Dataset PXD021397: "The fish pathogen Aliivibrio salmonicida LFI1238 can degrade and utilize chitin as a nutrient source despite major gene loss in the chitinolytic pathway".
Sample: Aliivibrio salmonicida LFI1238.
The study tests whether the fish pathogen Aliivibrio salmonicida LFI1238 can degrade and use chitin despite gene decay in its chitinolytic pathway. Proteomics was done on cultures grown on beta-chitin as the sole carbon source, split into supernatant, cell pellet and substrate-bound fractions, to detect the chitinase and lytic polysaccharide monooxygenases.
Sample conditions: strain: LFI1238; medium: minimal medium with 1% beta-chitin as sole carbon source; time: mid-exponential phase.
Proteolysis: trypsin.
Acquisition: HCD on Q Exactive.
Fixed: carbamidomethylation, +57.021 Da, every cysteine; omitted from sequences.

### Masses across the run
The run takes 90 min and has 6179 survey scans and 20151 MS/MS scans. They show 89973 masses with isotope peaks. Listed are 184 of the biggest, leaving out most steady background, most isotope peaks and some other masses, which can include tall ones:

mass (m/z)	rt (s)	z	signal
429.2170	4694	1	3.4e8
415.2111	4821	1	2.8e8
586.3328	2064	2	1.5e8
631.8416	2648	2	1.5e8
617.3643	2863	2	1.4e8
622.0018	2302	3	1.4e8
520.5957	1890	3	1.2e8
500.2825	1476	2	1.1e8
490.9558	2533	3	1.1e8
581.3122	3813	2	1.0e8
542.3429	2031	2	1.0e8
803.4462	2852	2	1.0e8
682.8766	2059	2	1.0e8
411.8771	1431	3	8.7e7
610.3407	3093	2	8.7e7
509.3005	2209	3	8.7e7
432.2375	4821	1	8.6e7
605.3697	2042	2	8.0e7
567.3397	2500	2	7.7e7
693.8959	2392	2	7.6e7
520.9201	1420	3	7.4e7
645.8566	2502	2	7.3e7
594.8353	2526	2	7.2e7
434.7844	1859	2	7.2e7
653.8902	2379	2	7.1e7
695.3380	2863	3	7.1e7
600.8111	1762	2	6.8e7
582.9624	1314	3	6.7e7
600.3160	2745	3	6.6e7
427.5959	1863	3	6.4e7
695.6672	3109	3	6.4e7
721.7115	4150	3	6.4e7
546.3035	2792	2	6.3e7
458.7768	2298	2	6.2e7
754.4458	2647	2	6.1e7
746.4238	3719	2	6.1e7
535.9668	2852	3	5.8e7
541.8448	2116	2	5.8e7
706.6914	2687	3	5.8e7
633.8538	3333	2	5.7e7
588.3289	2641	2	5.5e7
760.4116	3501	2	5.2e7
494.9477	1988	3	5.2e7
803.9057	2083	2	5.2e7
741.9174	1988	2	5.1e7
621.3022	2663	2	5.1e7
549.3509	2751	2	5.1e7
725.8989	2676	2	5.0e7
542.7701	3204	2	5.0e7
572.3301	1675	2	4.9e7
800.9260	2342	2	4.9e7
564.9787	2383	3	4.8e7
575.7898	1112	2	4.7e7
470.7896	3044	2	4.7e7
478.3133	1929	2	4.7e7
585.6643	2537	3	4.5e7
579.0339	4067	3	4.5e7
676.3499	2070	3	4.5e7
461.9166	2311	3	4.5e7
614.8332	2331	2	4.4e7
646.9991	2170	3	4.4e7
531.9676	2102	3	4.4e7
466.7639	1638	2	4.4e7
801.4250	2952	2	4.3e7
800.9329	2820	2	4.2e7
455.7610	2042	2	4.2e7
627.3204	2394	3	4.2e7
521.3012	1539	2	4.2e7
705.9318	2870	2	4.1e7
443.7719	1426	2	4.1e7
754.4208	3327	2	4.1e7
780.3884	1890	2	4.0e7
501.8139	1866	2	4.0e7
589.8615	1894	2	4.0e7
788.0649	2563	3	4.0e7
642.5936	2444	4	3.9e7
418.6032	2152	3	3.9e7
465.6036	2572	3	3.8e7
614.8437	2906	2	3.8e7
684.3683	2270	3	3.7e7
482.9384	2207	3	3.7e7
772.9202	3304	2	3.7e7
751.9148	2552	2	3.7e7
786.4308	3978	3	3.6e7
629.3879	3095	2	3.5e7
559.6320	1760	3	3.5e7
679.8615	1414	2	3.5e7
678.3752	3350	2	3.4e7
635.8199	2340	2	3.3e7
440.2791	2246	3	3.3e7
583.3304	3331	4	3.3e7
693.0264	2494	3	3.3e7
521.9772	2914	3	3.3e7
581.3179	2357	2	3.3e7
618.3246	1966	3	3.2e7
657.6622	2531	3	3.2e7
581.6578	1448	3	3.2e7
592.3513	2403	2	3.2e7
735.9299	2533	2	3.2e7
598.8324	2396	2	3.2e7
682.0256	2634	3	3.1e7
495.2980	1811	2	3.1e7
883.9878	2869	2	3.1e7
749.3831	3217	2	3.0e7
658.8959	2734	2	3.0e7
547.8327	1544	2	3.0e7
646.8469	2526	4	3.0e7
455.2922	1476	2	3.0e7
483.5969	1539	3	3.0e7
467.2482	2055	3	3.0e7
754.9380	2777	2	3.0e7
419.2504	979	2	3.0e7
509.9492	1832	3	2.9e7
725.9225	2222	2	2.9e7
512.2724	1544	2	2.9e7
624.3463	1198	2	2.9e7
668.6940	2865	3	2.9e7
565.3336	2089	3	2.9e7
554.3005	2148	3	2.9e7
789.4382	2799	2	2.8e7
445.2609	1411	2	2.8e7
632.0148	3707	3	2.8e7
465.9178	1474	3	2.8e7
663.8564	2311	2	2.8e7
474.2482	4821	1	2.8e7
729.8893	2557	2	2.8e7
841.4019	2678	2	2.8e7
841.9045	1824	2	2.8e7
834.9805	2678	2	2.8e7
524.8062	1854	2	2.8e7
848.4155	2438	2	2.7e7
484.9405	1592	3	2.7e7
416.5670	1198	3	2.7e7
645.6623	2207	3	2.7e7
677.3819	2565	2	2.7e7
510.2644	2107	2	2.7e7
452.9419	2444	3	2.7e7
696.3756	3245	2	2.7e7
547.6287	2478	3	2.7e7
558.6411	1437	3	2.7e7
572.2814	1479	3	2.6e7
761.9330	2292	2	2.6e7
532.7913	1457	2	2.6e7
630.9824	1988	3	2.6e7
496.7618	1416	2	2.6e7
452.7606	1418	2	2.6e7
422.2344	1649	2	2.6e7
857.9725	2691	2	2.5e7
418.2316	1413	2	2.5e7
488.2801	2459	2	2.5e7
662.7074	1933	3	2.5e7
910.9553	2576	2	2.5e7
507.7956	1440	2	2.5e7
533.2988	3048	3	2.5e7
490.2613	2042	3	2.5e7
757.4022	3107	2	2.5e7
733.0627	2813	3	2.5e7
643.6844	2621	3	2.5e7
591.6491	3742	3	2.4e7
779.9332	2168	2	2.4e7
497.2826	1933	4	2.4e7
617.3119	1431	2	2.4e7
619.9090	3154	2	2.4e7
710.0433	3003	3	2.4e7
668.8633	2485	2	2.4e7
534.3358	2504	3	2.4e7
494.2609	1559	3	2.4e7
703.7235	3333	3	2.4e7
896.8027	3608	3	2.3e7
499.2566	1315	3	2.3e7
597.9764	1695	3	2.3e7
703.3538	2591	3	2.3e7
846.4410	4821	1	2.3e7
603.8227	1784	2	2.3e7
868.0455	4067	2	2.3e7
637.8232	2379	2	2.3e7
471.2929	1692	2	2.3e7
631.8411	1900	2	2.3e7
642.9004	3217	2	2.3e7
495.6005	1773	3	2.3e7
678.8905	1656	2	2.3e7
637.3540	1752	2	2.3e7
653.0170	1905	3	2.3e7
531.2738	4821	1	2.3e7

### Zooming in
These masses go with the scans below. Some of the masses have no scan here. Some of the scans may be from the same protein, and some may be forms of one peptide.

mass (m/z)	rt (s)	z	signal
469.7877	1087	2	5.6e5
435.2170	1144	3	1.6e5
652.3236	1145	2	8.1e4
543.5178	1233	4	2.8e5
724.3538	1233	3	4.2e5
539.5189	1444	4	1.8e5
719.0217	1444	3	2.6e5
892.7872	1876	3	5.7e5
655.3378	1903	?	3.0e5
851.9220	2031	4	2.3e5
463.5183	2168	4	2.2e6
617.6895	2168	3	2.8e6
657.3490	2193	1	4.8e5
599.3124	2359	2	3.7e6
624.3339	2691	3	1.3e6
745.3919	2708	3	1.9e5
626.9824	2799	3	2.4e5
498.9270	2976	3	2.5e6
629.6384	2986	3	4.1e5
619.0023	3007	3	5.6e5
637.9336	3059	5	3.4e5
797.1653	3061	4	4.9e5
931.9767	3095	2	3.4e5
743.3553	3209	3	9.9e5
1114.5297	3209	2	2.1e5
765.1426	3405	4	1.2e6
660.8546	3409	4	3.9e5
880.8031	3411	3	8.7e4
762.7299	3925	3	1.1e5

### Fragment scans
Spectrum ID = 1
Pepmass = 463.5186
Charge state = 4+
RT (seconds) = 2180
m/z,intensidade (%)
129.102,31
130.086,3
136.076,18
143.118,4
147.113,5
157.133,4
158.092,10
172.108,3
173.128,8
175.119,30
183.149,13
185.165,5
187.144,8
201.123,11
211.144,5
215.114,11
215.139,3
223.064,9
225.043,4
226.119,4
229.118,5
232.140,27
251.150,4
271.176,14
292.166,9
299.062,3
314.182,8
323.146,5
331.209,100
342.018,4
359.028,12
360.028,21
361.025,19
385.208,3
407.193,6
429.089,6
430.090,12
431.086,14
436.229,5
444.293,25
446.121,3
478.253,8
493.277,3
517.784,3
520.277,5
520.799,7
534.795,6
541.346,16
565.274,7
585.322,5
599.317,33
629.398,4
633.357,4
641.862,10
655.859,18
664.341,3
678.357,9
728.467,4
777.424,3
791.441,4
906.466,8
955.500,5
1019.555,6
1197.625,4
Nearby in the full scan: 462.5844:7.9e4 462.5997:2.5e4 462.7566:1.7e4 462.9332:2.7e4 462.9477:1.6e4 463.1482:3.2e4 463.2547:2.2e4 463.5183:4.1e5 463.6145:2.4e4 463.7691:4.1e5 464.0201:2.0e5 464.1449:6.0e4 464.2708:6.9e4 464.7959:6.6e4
Putative IDs:
#1 YKDLIGQHIELPIVGR, probability 0.99
What each peak is:
136.076,immonium Y
158.092,y1-NH3
175.119,y1
183.149,int. LP-CO
201.123,int. DL-CO
211.144,int. LP
215.114,y2-NH3
229.118,int. DL
232.140,y2
251.150,int. HI
271.176,y5++
292.166,b2
314.182,y3-NH3
323.146,int. GQH
331.209,y3
407.193,b3
436.229,int. IGQH
444.293,y4
478.253,b8++
493.277,int. HIEL
520.277,b4
534.795,b9++
541.346,y5
599.317,b10++
633.357,b5
655.859,b11++
955.500,b8
1197.625,b10

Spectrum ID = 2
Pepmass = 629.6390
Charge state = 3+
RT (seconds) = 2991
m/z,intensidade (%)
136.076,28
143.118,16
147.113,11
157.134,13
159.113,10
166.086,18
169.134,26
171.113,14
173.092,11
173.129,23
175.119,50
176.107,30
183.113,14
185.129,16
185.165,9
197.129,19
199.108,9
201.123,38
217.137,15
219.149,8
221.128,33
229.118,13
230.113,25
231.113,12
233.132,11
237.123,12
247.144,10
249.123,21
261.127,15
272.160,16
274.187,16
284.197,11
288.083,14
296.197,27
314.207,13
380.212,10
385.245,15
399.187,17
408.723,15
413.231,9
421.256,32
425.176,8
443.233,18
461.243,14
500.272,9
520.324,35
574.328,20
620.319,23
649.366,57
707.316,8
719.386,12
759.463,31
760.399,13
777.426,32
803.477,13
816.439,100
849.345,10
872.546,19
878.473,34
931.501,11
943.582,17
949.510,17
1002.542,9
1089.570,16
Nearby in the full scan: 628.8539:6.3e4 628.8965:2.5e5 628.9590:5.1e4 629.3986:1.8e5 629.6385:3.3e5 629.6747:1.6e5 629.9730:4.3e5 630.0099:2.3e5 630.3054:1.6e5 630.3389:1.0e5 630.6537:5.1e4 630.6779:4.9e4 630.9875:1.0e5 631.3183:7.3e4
Putative IDs:
#1 FTMDDGLSAATQEVFVR, probability 0.99
What each peak is:
175.119,y1
221.128,a2
230.113,int. SAA
231.113,b2-H2O
249.123,b2
272.160,int. LSA
274.187,y2
288.083,int. DDG
380.212,y6-H2O++
421.256,y3
520.324,y4
649.366,y5
760.399,y6-NH3
777.426,y6
849.345,b8-H2O
878.473,y7
931.501,y8-H2O
949.510,y8
1002.542,y9-H2O
1089.570,y10-H2O
Probably co-isolated: M(ox)LSLIPTAEVPVTNMVR (3+, m/z 629.68): b2 261.127, b4 461.243, b5 574.328, y5 620.319, y6 719.386, y7 816.439

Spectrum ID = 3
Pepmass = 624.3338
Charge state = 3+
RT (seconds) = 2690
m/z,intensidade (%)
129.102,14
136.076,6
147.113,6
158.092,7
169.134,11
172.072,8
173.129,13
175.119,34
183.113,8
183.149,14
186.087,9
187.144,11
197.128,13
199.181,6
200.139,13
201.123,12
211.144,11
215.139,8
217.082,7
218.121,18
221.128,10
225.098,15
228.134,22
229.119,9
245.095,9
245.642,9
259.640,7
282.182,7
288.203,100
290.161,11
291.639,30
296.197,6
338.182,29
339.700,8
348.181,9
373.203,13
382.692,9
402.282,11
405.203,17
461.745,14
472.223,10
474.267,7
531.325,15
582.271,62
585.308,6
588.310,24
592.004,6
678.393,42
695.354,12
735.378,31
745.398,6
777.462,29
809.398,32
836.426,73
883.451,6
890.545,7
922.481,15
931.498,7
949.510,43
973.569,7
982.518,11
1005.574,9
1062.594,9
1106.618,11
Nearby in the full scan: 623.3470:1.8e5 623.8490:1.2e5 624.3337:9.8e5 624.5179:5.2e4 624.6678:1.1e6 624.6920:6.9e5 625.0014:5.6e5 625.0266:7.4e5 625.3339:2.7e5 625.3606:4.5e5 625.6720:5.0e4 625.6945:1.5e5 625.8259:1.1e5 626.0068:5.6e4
Putative IDs:
#1 HSLPM(ox)INILTFNADIR, probability 0.99
What each peak is:
158.092,y1-NH3
173.129,int. SL-CO
175.119,y1
183.113,int. SL-H2O
183.149,int. LP-CO
186.087,int. NA
187.144,int. LT-CO
197.128,int. LT-H2O
200.139,int. IN-CO
201.123,int. SL
211.144,int. LP
215.139,int. LT
218.121,b4++
225.098,b2
228.134,int. IN
229.119,int. DI
245.095,int. PM(ox)
288.203,y2
291.639,b5++
338.182,b3
348.181,b6++
405.203,b7++
461.745,b8++
472.223,int. PM(ox)IN
474.267,y4
582.271,b5
585.308,int. PM(ox)INI
588.310,y5
695.354,b6
735.378,y6
745.398,b7-CH4SO
809.398,b7
836.426,y7
922.481,b8
931.498,y8-H2O
949.510,y8
1062.594,y9

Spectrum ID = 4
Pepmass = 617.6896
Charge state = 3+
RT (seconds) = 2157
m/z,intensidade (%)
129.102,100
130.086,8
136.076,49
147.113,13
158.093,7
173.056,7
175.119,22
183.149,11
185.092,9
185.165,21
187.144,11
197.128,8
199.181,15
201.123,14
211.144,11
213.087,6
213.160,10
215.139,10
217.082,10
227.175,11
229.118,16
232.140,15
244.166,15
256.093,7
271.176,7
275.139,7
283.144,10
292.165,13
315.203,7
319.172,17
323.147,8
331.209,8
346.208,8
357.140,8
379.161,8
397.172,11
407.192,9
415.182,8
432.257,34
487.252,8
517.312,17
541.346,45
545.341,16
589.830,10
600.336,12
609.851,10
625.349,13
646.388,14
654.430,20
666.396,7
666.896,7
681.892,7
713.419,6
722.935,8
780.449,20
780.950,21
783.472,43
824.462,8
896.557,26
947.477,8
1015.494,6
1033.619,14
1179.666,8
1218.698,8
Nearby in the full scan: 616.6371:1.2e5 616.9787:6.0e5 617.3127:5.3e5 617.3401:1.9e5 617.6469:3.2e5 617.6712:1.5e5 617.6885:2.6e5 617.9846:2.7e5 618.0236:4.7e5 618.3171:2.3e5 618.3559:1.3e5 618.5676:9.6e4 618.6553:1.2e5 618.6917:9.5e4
The same neutral mass as scan 1, in a different charge state and at about the same time. Recurring here: that scan's b2, b3, y1, y2, y3, y5 and y5++.
Putative IDs:
#1 YKDLIGQHIELPIVGR, probability 0.99
What each peak is:
136.076,immonium Y
158.093,y1-NH3
175.119,y1
232.140,y2
271.176,y5++
275.139,b2-NH3
292.165,b2
323.147,int. GQH
331.209,y3
407.192,b3
517.312,y9++
541.346,y5
609.851,y11++
654.430,y6
666.396,y12++
666.896,y12++ M+1
722.935,y13++
780.449,y14++
780.950,y14++ M+1
783.472,y7
896.557,y8
1033.619,y9
1218.698,y11
Probably co-isolated: ETTTIIDGAGDETIISGR (3+, m/z 616.98): y3 319.172, y4 432.257, y5 545.341, y6 646.388, y9 947.477

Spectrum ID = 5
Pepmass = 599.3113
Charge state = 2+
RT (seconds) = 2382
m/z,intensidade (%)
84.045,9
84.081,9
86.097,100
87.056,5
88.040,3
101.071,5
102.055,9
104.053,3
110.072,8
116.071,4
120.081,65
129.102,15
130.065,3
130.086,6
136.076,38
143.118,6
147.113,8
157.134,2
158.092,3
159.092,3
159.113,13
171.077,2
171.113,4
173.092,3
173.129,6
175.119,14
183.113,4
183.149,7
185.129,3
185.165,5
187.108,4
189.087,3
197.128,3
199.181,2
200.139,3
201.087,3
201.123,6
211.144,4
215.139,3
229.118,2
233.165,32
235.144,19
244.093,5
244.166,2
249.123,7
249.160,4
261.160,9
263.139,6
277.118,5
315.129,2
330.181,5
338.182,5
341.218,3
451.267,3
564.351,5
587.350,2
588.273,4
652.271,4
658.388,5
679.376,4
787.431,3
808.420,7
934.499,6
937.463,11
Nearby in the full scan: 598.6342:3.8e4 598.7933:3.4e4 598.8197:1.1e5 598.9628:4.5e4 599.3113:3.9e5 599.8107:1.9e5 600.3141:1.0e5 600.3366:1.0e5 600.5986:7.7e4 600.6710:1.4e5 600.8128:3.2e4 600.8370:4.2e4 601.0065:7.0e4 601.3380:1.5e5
Putative IDs:
#1 LFEEDLIYR, probability 0.99
What each peak is:
84.045,immonium E-H2O
86.097,immonium L/I
88.040,immonium D
102.055,immonium E
120.081,immonium F
136.076,immonium Y
158.092,y1-NH3
175.119,y1
201.123,int. DL-CO
229.118,int. DL
233.165,a2
249.123,int. FE-CO
261.160,b2
277.118,int. FE
338.182,y2
451.267,y3
564.351,y4
679.376,y5
808.420,y6
937.463,y7

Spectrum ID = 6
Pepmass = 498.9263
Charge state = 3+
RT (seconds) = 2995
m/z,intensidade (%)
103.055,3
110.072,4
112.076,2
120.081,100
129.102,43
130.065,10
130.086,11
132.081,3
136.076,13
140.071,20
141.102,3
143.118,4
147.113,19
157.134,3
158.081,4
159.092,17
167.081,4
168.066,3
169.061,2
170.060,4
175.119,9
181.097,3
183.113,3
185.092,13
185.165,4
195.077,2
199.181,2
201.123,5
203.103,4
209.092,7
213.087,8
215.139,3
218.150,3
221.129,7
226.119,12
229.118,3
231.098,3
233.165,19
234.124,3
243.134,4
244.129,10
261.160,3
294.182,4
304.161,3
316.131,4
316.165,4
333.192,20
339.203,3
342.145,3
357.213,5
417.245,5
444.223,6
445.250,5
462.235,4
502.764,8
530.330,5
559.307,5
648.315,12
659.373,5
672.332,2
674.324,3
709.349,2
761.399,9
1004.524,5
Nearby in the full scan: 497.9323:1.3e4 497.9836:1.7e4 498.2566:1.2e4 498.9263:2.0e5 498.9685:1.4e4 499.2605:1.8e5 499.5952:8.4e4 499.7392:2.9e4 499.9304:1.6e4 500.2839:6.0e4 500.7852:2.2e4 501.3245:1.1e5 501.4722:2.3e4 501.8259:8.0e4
Putative IDs:
#1 ETFIDKIWEWK, probability 0.99
What each peak is:
120.081,immonium F
129.102,y1-H2O
130.086,y1-NH3
147.113,y1
159.092,immonium W
201.123,int. ID-CO
203.103,a2
213.087,b2-H2O
229.118,int. ID
231.098,b2
233.165,int. FI-CO
244.129,int. DK
261.160,int. FI
316.131,int. WE
316.165,y2-NH3
333.192,y2
357.213,int. IDK
444.223,y3-H2O
445.250,y6++
462.235,y3
502.764,y7++
559.307,y8++
648.315,y4
761.399,y5
1004.524,y7

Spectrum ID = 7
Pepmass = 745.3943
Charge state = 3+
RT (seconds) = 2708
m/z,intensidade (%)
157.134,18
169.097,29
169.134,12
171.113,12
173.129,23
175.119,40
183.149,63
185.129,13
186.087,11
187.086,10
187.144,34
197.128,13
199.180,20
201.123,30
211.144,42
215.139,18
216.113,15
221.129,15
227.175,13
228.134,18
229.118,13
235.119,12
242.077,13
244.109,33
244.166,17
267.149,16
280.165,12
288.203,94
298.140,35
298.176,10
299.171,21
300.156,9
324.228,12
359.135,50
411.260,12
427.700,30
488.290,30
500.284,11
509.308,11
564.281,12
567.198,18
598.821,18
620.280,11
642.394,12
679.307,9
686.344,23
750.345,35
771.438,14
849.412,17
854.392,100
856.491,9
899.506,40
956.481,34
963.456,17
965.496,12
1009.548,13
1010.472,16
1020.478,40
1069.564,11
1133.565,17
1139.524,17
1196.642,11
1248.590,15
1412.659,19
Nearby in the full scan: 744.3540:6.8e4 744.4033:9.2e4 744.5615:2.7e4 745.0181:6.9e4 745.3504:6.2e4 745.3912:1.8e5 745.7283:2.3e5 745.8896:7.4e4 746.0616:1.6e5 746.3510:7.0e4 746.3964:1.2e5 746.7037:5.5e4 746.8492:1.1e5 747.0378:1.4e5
Putative IDs:
#1 ISPILNALSSVEGVPHCGDIR, probability 0.99
What each peak is:
173.129,a2
175.119,y1
201.123,b2
280.165,b3-H2O
288.203,y2
298.176,b3
299.171,int. LNA
324.228,int. PIL
411.260,b4
427.700,y7++
509.308,int. PILNA
567.198,int. PHCGD
620.280,y5
854.392,y7
1139.524,y10
1412.659,y13
Probably co-isolated: GWDLGNVADM(ox)LER (2+, m/z 746.35): b2 244.109, b3 359.135, y4 564.281, y5 679.307, y6 750.345, y7 849.412, y8 963.456, y9 1020.478, y10 1133.565, y11 1248.590

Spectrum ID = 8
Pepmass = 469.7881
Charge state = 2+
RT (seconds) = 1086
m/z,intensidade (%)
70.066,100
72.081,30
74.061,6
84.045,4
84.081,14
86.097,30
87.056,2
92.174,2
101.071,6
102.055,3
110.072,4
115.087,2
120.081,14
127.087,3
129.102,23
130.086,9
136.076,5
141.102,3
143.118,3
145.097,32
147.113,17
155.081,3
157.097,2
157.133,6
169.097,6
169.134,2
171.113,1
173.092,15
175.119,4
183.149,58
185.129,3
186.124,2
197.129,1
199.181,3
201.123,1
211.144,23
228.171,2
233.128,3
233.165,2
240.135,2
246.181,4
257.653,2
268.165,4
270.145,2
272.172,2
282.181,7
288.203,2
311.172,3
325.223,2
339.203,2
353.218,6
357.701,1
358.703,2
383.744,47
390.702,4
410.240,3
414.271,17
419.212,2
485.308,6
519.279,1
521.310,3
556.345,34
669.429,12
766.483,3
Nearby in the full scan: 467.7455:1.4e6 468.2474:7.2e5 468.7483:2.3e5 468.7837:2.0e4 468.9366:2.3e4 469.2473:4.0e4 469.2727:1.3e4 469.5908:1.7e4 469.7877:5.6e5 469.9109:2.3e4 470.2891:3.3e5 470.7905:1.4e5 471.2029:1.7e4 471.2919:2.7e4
Putative IDs:
#1 TAPLAAPAVK, probability 0.99
What each peak is:
70.066,immonium P
72.081,immonium V
74.061,a1
84.081,immonium K-NH3
86.097,immonium L/I
129.102,y1-H2O
130.086,y1-NH3
141.102,int. AP-CO
143.118,int. AV-CO
145.097,a2
147.113,y1
155.081,b2-H2O
157.133,int. LA-CO
169.097,int. AP
171.113,int. AV
173.092,b2
183.149,int. PL-CO
185.129,int. LA
211.144,int. PL
228.171,y2-H2O
240.135,int. AAP
246.181,y2
268.165,int. PAV
270.145,b3
282.181,int. APL
311.172,int. AAPA
339.203,int. APAV
353.218,int. APLA
383.744,y8++
414.271,y4
485.308,y5
521.310,int. PLAAPA
556.345,y6
669.429,y7
766.483,y8

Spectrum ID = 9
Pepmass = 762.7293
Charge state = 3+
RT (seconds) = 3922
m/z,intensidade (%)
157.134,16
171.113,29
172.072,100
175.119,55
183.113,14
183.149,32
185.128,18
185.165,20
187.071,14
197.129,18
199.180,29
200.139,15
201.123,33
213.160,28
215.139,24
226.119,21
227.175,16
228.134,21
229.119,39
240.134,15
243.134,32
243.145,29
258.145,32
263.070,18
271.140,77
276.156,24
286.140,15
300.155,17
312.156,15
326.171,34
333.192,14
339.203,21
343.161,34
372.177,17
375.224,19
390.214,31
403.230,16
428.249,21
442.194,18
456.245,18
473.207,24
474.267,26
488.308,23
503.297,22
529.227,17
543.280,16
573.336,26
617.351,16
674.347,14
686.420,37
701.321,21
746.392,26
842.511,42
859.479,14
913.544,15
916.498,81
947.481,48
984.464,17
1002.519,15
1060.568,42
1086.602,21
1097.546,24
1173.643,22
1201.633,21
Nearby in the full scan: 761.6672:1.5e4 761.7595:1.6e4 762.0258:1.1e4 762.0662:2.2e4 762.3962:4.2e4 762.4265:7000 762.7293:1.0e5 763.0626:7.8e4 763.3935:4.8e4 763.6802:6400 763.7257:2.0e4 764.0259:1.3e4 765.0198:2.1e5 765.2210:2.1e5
Putative IDs:
#1 GNVLDPIDM(ox)IDGIGLEELVEK picked at isotope +1, probability 0.99
What each peak is:
172.072,b2
228.134,int. GIG
243.145,a3
258.145,y2-H2O
271.140,b3
276.156,y2
286.140,int. IDG
300.155,int. GLE
326.171,int. LDP
343.161,int. DGIG
372.177,int. LEE
375.224,y3
473.207,int. PIDM(ox)
488.308,y4
617.351,y5
701.321,int. PIDM(ox)ID
746.392,y6
859.479,y7
916.498,y8
1086.602,y10
1201.633,y11

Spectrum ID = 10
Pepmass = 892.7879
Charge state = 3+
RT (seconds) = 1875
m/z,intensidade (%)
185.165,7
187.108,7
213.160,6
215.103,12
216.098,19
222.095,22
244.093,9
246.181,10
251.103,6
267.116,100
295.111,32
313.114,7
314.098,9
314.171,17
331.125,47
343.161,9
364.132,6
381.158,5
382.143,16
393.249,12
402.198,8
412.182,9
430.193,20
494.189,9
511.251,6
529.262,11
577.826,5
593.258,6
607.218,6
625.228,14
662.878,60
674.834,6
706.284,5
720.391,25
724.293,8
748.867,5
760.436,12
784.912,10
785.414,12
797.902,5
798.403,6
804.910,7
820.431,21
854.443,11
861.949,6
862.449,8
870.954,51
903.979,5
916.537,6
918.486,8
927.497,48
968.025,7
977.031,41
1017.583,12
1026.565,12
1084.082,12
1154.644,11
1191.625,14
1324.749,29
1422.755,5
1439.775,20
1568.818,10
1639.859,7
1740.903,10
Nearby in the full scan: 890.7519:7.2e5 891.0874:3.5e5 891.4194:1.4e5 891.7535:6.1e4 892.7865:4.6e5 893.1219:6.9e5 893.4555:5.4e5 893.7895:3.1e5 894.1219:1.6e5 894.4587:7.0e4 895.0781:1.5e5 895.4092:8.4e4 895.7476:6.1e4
Putative IDs: no peptide assigned

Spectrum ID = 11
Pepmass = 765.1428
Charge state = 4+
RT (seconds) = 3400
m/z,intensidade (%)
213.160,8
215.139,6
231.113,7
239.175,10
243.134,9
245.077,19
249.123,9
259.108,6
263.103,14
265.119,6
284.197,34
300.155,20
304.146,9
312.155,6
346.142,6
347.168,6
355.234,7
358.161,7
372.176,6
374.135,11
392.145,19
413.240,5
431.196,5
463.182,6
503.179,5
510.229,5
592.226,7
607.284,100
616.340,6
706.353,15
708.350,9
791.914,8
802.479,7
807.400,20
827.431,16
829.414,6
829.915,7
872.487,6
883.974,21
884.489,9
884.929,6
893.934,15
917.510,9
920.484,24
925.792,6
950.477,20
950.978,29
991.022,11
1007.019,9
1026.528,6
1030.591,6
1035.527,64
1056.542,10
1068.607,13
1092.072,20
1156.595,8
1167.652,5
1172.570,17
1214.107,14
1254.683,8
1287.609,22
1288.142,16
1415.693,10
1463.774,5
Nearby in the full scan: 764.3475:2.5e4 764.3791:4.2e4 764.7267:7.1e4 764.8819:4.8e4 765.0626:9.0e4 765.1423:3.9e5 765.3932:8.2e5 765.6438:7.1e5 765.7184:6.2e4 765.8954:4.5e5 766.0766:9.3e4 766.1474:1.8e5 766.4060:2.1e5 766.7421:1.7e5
Putative IDs:
#1 AIVAEFDELGLLEEIKDHDLTVPYGDR, probability 0.99
What each peak is:
213.160,int. IV
215.139,int. LT
243.134,int. EL
245.077,int. DE
263.103,int. FD
284.197,b3
300.155,int. VAE
304.146,y5++
347.168,y3
355.234,b4
358.161,int. DEL
372.176,int. LEE
374.135,int. EFD-H2O
392.145,int. EFD
413.240,int. IVAE
463.182,int. AEFD
510.229,y4
607.284,y5
706.353,y6
708.350,y12++
807.400,y7
829.414,y14++
829.915,y14++ M+1
884.929,y15-H2O++
893.934,y15++
920.484,y8
950.477,y16++
950.978,y16++ M+1
1007.019,y17++
1026.528,y18-H2O++
1092.072,y19++
1156.595,y20++
1172.570,y10
1214.107,y21++
1287.609,y11
1415.693,y12

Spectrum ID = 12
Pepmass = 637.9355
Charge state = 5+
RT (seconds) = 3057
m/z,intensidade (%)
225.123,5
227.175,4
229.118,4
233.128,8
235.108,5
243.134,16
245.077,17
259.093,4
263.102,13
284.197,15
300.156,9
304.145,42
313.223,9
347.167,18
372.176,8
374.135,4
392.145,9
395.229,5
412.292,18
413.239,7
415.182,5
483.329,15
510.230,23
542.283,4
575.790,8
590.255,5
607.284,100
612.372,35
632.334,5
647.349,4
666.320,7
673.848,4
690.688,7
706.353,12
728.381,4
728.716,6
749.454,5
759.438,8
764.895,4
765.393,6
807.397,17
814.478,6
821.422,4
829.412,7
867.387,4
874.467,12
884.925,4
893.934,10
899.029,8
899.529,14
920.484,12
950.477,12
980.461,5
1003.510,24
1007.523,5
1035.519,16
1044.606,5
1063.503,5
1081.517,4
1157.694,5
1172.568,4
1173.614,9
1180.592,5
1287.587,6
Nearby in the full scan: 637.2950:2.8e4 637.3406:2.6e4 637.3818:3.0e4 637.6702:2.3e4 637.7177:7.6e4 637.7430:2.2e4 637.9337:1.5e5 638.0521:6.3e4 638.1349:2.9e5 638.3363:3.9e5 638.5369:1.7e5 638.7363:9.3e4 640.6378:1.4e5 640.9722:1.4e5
Against scan 11, this peptide measures about 128.10 Da heavier. The peaks in common include scan 11's y6, y7, y8, y10, y11, y14++, y15++ and y16++. Shifted by that mass: scan 11's b3 to 412.292 (b4 here), b4 to 483.329 (b5 here).
Putative IDs:
#1 KAIVAEFDELGLLEEIKDHDLTVPYGDR, probability 0.99
What each peak is:
225.123,int. EL-H2O
227.175,int. LL
229.118,int. DL
235.108,int. FD-CO
243.134,int. EL
245.077,int. DE
259.093,int. EE
263.102,int. FD
300.156,int. VAE
304.145,y5++
313.223,b3
347.167,y3
372.176,int. LEE
374.135,int. EFD-H2O
392.145,int. EFD
412.292,b4
415.182,int. DELG
483.329,b5
510.230,y4
590.255,y5-NH3
607.284,y5
612.372,b6
690.688,y18+++
706.353,y6
728.381,y19+++
728.716,y19+++ M+1
759.438,b7
764.895,y13++
765.393,y13++ M+1
807.397,y7
829.412,y14++
874.467,b8
884.925,y15-H2O++
893.934,y15++
920.484,y8
950.477,y16++
1003.510,b9
1035.519,y9
1172.568,y10
1173.614,b11
1287.587,y11
Probably co-isolated: IGLELNIISDKEALLLR (3+, m/z 637.38): b3 284.197, b4 413.239, y9 1044.606, y10 1157.694

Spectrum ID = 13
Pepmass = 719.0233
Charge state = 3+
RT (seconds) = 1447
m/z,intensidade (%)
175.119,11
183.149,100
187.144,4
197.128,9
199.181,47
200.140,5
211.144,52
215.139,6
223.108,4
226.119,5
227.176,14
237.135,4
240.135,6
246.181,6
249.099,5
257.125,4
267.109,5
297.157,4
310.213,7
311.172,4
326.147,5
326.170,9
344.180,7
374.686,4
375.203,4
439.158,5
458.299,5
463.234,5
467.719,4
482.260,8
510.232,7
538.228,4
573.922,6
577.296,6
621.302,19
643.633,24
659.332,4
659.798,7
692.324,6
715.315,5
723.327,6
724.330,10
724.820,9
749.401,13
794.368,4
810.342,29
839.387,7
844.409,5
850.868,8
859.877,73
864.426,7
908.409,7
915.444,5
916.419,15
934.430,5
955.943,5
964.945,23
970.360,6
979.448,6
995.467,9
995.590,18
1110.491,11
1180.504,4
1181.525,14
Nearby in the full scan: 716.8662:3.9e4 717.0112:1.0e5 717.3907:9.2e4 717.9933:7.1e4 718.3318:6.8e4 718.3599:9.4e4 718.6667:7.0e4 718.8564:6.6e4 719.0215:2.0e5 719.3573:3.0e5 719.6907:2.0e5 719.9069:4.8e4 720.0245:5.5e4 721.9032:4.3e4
Putative IDs:
#1 LIPIVGDEHADMDKGTGCVK, probability 0.99
What each peak is:
183.149,int. IP-CO
199.181,a2
211.144,int. IP
227.176,b2
246.181,y2
249.099,int. EH-H2O
267.109,int. EH
310.213,int. PIV
375.203,y7++
439.158,int. GDEH
463.234,y4
482.260,int. PIVGD
621.302,y6
643.633,y18+++
659.798,y12++
715.315,y13-H2O++
749.401,y7
810.342,y15++
850.868,y16-H2O++
859.877,y16++
864.426,y8
916.419,y17++
955.943,y18-H2O++
964.945,y18++
995.467,y9
1110.491,y10
1181.525,y11

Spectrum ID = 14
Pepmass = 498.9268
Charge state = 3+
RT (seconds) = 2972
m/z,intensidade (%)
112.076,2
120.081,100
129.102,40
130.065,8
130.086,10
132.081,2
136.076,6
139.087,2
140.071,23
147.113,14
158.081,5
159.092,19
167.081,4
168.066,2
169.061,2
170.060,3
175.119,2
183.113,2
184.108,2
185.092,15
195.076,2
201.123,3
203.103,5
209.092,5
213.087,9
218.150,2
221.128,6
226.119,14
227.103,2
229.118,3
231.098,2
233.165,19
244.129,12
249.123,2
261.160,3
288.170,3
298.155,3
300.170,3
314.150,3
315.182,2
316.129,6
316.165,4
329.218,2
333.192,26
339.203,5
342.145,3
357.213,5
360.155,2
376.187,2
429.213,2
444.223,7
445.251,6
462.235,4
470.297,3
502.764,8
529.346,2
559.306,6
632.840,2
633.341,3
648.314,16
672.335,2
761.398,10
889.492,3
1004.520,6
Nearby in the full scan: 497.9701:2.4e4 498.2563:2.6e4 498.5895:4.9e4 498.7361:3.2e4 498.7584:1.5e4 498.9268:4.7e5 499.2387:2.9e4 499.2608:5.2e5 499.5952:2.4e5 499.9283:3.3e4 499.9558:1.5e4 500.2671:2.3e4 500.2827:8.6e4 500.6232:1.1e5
Same precursor as scan 6 and at about the same time. The peaks in common include that scan's y2, y3, y4, y5, y6++, y7, y7++ and y8++.
Putative IDs:
#1 ETFIDKIWEWK, probability 0.99
What each peak is:
120.081,immonium F
129.102,y1-H2O
130.086,y1-NH3
147.113,y1
159.092,immonium W
201.123,int. ID-CO
203.103,a2
213.087,b2-H2O
221.128,int. TF-CO
229.118,int. ID
231.098,b2
233.165,int. FI-CO
244.129,int. DK
249.123,int. TF
261.160,int. FI
300.170,int. IW
315.182,y2-H2O
316.129,int. WE
316.165,y2-NH3
333.192,y2
357.213,int. IDK
360.155,b3-H2O
376.187,int. FID
429.213,int. IWE
444.223,y3-H2O
445.251,y6++
462.235,y3
470.297,int. IDKI
502.764,y7++
559.306,y8++
632.840,y9++
633.341,y9++ M+1
648.314,y4
761.398,y5
889.492,y6
1004.520,y7

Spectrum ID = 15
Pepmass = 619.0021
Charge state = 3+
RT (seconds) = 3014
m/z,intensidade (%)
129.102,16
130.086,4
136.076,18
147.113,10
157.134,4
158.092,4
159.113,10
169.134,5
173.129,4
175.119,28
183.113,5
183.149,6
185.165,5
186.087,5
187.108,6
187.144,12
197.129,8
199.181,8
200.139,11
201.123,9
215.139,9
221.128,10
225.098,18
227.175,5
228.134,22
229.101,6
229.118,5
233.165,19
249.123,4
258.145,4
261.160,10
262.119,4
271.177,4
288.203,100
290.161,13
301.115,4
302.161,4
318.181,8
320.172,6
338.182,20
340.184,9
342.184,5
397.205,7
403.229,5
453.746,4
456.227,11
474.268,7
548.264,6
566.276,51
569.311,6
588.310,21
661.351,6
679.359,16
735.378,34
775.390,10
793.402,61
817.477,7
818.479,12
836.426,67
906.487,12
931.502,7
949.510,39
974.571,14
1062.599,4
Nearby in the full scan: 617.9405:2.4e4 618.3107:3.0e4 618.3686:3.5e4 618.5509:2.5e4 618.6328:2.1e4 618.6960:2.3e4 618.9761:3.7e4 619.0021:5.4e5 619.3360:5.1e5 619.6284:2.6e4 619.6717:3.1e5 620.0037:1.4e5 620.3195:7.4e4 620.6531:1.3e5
Relative to scan 3, the neutral mass is about 16.00 Da lighter. The peaks in common include scan 3's y1, y2, y4, y5, y6, y7, y8 and y9. Shifted by that mass, divided by the ion's charge: that scan's b5 to 566.276, b6 to 679.359, b6++ to 340.184, b7 to 793.402, b7++ to 397.205.
Putative IDs:
#1 HSLPMINILTFNADIR, probability 0.99
What each peak is:
158.092,y1-NH3
173.129,int. SL-CO
175.119,y1
183.113,int. SL-H2O
186.087,int. NA
187.144,int. LT-CO
197.129,int. LT-H2O
199.181,int. IL-CO
200.139,int. IN-CO
201.123,int. SL
215.139,int. LT
221.128,int. TF-CO
225.098,b2
227.175,int. IL
228.134,int. IN
229.101,int. PM
229.118,int. DI
249.123,int. TF
262.119,int. FN
271.177,y2-NH3
288.203,y2
301.115,int. NAD
320.172,b3-H2O
338.182,b3
340.184,b6++
342.184,int. LPM
397.205,b7++
403.229,y3
453.746,b8++
456.227,int. PMIN
474.268,y4
548.264,b5-H2O
566.276,b5
569.311,int. PMINI
588.310,y5
661.351,b6-H2O
679.359,b6
735.378,y6
775.390,b7-H2O
793.402,b7
836.426,y7
906.487,b8
931.502,y8-H2O
949.510,y8
1062.599,y9

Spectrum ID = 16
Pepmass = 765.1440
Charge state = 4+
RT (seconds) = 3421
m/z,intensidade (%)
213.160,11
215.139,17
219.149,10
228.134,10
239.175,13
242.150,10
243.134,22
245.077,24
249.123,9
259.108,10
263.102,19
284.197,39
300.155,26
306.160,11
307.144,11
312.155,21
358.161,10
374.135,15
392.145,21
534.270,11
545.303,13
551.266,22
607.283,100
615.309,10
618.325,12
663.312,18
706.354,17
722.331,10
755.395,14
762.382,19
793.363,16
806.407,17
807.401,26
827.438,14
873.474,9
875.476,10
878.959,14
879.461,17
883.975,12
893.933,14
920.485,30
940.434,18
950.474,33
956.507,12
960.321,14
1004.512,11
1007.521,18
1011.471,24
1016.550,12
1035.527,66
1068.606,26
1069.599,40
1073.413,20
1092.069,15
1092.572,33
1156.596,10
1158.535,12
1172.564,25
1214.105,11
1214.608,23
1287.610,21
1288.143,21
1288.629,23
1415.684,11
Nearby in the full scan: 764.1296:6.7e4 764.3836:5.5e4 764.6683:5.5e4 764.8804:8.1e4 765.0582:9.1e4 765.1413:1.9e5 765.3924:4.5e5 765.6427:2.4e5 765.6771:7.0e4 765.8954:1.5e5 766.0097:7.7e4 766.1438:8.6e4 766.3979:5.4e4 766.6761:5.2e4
The same precursor as scan 11 and at about the same time. Recurring here: scan 11's y10, y11, y12, y15++, y16++, y19++, y20++ and y21++.
Putative IDs:
#1 AIVAEFDELGLLEEIKDHDLTVPYGDR, probability 0.99
What each peak is:
284.197,b3
300.155,int. VAE
358.161,int. DEL
374.135,int. EFD-H2O
392.145,int. EFD
607.283,y5
706.354,y6
807.401,y7
893.933,y15++
920.485,y8
950.474,y16++
1092.069,y19++
1092.572,y19++ M+1
1156.596,y20++
1172.564,y10
1214.105,y21++
1214.608,y21++ M+1
1287.610,y11
1415.684,y12

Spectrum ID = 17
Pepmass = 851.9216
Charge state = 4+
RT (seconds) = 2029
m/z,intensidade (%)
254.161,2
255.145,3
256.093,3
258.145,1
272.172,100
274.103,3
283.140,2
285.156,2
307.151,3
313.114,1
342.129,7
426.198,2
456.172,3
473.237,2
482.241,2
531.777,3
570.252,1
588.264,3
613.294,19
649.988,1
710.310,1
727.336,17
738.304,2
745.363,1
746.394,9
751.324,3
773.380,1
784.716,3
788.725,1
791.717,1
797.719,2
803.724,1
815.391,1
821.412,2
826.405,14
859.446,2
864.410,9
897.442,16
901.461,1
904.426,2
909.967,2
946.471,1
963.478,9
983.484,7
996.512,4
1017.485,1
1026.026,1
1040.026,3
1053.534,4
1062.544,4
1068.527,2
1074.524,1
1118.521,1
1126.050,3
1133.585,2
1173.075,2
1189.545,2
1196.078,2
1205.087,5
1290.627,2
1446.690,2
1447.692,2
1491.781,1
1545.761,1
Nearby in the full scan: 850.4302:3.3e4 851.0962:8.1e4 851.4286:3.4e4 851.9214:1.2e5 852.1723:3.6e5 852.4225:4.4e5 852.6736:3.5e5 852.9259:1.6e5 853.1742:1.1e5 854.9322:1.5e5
Putative IDs:
#1 TADGKDYIVVATTRPETM(ox)LGDTGVAVNPEDPR, probability 0.99
What each peak is:
254.161,y2-H2O
255.145,y2-NH3
256.093,int. GDT-H2O
258.145,int. TGV
272.172,y2
274.103,int. GDT
285.156,int. AVN
307.151,y5++
342.129,int. PED
456.172,int. NPED
473.237,b5
482.241,b9++
531.777,b10++
570.252,b6-H2O
588.264,b6
613.294,y5
710.310,y6-NH3
727.336,y6
746.394,b14++
751.324,b7
784.716,b22+++
803.724,b23+++
826.405,y7
859.446,b16++
864.410,b8
897.442,y8
901.461,b17-NH3++
909.967,b17++
963.478,b9
983.484,b18++
996.512,y9
1040.026,b19++
1053.534,y10
1062.544,b10
1068.527,b20++
1126.050,b21++
1133.585,b11
1196.078,b23-H2O++
1205.087,b23++
1491.781,b14

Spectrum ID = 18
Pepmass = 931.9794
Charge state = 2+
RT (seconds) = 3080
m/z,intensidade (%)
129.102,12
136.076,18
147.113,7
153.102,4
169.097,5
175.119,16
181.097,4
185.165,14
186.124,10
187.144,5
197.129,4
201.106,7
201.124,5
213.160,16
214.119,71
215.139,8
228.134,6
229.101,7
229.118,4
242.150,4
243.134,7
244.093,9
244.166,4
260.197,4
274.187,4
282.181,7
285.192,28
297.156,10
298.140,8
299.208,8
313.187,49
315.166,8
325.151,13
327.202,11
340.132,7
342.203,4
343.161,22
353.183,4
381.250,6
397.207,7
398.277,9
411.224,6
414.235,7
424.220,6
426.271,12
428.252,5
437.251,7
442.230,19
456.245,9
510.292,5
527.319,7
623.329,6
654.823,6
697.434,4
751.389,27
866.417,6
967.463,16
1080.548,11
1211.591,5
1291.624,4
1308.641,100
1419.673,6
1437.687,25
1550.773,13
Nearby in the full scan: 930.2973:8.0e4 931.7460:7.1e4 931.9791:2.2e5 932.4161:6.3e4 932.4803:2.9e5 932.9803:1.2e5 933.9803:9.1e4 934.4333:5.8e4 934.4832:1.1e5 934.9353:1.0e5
Putative IDs:
#1 GGVVIEPMLTDQWYVR, probability 0.99
What each peak is:
136.076,immonium Y
175.119,y1
185.165,int. VI-CO
186.124,a3
187.144,int. LT-CO
197.129,int. LT-H2O
201.106,int. PM-CO
213.160,int. VI
214.119,b3
215.139,int. LT
229.101,int. PM
243.134,int. IE
244.093,int. DQ
274.187,y2
285.192,a4
313.187,b4
342.203,int. VIE
398.277,a5
426.271,b5
437.251,y3
623.329,y4
654.823,y10++
751.389,y5
866.417,y6
967.463,y7
1080.548,y8
1211.591,y9
1291.624,y10-NH3
1308.641,y10
1419.673,y11-H2O
1437.687,y11
1550.773,y12

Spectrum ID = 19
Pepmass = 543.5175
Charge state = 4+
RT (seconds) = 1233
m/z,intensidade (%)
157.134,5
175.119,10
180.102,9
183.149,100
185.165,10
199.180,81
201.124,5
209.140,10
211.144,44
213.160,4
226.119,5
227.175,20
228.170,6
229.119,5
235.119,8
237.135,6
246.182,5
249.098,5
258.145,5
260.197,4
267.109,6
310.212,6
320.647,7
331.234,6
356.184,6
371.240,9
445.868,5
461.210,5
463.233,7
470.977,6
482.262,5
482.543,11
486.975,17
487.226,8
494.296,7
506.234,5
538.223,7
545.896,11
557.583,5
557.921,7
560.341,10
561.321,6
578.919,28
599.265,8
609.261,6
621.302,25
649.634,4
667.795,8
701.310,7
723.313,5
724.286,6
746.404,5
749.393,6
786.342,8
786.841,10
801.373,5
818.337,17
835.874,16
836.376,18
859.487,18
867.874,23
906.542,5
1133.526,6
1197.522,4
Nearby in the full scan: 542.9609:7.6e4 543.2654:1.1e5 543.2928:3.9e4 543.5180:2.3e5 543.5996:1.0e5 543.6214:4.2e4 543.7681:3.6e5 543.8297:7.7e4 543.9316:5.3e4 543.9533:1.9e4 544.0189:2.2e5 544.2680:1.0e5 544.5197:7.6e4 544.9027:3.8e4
Relative to scan 13, this peptide measures about 15.99 Da heavier. The peaks in common include that scan's b2, y2, y4, y6 and y7. Shifted by that mass, divided by the ion's charge: scan 13's y11 to 1197.522, y12++ to 667.795, y15++ to 818.337, y16++ to 867.874.
Putative IDs:
#1 LIPIVGDEHADM(ox)DKGTGCVK, probability 0.99
What each peak is:
199.180,a2
227.175,b2
228.170,y2-H2O
246.182,y2
310.212,int. PIV
463.233,y4
482.262,int. PIVGD
486.975,y18++++
487.226,y18++++ M+1
506.234,y9++
545.896,y15+++
578.919,y16+++
599.265,y11++
621.302,y6
667.795,y12++
723.313,y13-H2O++
749.393,y7
786.342,y15-CH4SO++
786.841,y15-CH4SO++ M+1
818.337,y15++
835.874,y16-CH4SO++
836.376,y16-CH4SO++ M+1
867.874,y16++
1133.526,y11-CH4SO
1197.522,y11

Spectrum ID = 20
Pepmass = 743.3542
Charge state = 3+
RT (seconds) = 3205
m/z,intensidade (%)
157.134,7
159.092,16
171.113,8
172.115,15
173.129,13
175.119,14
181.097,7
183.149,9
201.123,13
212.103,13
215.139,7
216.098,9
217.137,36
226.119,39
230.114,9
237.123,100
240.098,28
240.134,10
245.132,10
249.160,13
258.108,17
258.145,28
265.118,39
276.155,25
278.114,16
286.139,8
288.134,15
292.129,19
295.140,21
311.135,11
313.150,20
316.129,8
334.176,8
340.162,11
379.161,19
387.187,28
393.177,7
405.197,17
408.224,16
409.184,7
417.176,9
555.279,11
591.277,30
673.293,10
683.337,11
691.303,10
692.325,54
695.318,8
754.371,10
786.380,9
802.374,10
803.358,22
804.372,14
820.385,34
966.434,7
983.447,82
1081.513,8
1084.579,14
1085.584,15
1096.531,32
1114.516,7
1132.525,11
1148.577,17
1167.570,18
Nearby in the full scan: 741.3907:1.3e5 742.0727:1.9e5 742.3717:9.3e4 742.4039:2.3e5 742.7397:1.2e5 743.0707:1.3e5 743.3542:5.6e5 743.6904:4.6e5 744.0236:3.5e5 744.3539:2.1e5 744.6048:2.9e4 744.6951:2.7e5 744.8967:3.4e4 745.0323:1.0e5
Putative IDs:
#1 TYNPQSIEQALYQTWEEK, probability 0.99
What each peak is:
159.092,immonium W
173.129,int. SI-CO
201.123,int. SI
212.103,int. NP
216.098,int. QS
226.119,int. PQ
230.114,int. QT
237.123,a2
240.098,int. EQ-H2O
258.108,int. EQ
258.145,y2-H2O
265.118,b2
276.155,y2
278.114,int. YN
288.134,int. TW
292.129,int. YQ
295.140,int. PQS-H2O
313.150,int. PQS
316.129,int. WE
340.162,int. NPQ
379.161,b3
387.187,y3-H2O
393.177,int. YQT
405.197,y3
417.176,int. TWE
555.279,int. PQSIE
591.277,y4
673.293,b6-H2O
683.337,int. PQSIEQ
691.303,b6
692.325,y5
786.380,b7-H2O
802.374,y6-H2O
803.358,y6-NH3
820.385,y6
983.447,y7
1096.531,y8
1114.516,b10-H2O
1132.525,b10
1167.570,y9

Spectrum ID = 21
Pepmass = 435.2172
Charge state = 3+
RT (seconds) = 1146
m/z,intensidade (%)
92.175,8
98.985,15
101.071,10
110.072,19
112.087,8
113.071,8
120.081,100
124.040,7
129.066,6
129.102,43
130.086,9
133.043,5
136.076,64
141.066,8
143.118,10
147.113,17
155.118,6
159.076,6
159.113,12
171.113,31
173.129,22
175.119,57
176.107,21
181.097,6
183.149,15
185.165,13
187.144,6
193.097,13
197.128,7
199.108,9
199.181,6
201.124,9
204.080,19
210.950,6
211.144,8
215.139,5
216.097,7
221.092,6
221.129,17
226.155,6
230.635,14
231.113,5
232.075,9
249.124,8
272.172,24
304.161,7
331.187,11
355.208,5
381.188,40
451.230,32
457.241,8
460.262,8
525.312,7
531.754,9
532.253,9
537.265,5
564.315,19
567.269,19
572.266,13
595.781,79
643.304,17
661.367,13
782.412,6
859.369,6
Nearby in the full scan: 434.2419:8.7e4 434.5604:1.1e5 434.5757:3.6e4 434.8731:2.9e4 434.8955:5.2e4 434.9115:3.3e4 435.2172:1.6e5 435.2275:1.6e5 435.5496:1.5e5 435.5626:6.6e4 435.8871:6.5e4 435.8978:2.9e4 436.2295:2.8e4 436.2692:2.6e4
Putative IDs:
#1 LGASVDWDRER, probability 0.99
What each peak is:
112.087,immonium R-NH3
143.118,a2
171.113,b2
175.119,y1
216.097,int. GAS
230.635,y3++
304.161,y2
381.188,y5++
460.262,y3
531.754,y8++
532.253,y8++ M+1
567.269,y9++
595.781,y10++
859.369,y6-NH3
Probably co-isolated: KVNDDAPLFER (3+, m/z 435.23): y3 451.230, b4 457.241, y4 564.315, b5 572.266, b6 643.304, y5 661.367

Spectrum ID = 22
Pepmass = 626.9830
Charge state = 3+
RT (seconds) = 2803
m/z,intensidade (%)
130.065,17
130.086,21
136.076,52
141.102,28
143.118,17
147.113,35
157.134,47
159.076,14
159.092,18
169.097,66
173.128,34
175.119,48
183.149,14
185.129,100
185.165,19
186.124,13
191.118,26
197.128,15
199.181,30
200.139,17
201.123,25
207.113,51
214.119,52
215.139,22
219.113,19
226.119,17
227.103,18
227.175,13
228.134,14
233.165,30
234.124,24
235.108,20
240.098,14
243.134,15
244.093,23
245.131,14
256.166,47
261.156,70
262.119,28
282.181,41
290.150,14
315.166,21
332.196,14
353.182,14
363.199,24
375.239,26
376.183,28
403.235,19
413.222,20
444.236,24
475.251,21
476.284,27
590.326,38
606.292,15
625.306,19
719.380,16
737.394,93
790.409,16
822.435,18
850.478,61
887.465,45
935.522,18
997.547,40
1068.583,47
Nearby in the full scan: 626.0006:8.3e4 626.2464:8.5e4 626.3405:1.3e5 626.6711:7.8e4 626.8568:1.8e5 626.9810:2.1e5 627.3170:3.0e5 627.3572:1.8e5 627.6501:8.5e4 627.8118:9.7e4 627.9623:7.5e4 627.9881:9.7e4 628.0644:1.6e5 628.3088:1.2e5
Putative IDs:
#1 GGVVIEPM(ox)LTDQWYVR, probability 0.60
What each peak is:
136.076,immonium Y
159.092,immonium W
175.119,y1
186.124,a3
214.119,b3
606.292,y4-NH3

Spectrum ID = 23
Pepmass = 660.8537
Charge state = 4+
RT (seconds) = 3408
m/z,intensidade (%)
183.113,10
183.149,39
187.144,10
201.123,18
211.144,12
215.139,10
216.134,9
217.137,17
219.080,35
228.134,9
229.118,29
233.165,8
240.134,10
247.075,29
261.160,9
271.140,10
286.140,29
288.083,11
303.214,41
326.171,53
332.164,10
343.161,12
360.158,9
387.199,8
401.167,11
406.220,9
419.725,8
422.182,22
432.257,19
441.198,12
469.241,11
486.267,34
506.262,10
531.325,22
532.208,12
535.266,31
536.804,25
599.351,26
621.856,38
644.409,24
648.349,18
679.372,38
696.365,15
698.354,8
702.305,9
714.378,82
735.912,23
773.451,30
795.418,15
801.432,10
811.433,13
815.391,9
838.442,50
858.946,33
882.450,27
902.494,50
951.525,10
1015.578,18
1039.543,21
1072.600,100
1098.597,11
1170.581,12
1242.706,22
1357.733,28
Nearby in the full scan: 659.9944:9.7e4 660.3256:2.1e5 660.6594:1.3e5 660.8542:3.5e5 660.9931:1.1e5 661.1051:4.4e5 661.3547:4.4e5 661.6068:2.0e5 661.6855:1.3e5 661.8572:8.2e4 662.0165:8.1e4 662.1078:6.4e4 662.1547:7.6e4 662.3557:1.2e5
Putative IDs:
#1 SKGNVLDPIDMIDGIGLEELVEKR, probability 0.99
What each peak is:
183.149,int. PI-CO
201.123,int. LD-CO
211.144,int. PI
216.134,b2
219.080,int. DM-CO
228.134,int. GIG
229.118,int. LD
247.075,int. DM
271.140,int. GNV
286.140,int. IDG
303.214,y2
326.171,int. LDP
343.161,int. DGIG
360.158,int. IDM
387.199,b4
406.220,b8++
432.257,y3
441.198,int. DPID
469.241,b5-NH3
486.267,b5
531.325,y4
536.804,y9++
599.351,b6
621.856,y11++
644.409,y5
679.372,y12++
696.365,b7-H2O
714.378,b7
735.912,y13++
773.451,y6
801.432,y14++
811.433,b8
858.946,y15++
902.494,y7
1015.578,y8
1039.543,b10
1072.600,y9
1170.581,b11
1242.706,y11
1357.733,y12
Probably co-isolated: DDKNQPLDAVSFILSCR (3+, m/z 660.00): y3 422.182, y4 535.266, y5 648.349, y6 795.418, y7 882.450

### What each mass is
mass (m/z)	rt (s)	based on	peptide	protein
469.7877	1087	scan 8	TAPLAAPAVK	valS
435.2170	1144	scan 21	LGASVDWDRER	valS
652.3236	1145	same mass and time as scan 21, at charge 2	LGASVDWDRER	valS
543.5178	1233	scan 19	LIPIVGDEHADM(ox)DKGTGCVK	valS
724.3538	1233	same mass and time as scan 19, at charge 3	LIPIVGDEHADM(ox)DKGTGCVK	valS
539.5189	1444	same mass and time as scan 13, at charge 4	LIPIVGDEHADMDKGTGCVK	valS
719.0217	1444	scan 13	LIPIVGDEHADMDKGTGCVK	valS
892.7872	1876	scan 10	unknown	-
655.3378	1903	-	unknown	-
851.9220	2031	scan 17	TADGKDYIVVATTRPETM(ox)LGDTGVAVNPEDPR	valS
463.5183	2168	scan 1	YKDLIGQHIELPIVGR	valS
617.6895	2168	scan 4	YKDLIGQHIELPIVGR	valS
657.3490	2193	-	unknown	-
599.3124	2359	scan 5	LFEEDLIYR	valS
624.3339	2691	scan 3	HSLPM(ox)INILTFNADIR	valS
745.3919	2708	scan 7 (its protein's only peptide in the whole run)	ISPILNALSSVEGVPHCGDIR	rlmM (rests on one peptide)
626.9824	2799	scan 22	GGVVIEPM(ox)LTDQWYVR (uncertain)	valS, if the peptide is right
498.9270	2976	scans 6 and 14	ETFIDKIWEWK	valS
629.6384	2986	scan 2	FTMDDGLSAATQEVFVR	valS
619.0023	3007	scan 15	HSLPMINILTFNADIR	valS
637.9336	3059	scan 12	KAIVAEFDELGLLEEIKDHDLTVPYGDR	valS
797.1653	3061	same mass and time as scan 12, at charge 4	KAIVAEFDELGLLEEIKDHDLTVPYGDR	valS
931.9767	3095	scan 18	GGVVIEPMLTDQWYVR	valS
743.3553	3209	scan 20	TYNPQSIEQALYQTWEEK	valS
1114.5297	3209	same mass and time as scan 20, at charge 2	TYNPQSIEQALYQTWEEK	valS
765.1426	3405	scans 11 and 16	AIVAEFDELGLLEEIKDHDLTVPYGDR	valS
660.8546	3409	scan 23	SKGNVLDPIDMIDGIGLEELVEKR	valS
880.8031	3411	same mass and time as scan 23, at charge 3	SKGNVLDPIDMIDGIGLEELVEKR	valS
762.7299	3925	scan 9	GNVLDPIDM(ox)IDGIGLEELVEK picked at isotope +1	valS

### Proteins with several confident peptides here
- Scans 1, 2, 3, 4, 5, 6, 8, 9, 11, 12, 13, 14, 15, 16, 17, 18, 19, 20, 21 and 23: 15 peptides of Valine--tRNA ligase (valS, B6EMT0). These scans cover residues 4-21, 108-118, 132-168, 210-277, 293-308, 342-395 and 558-581 of its 953 residues. Scan 22 may belong here too.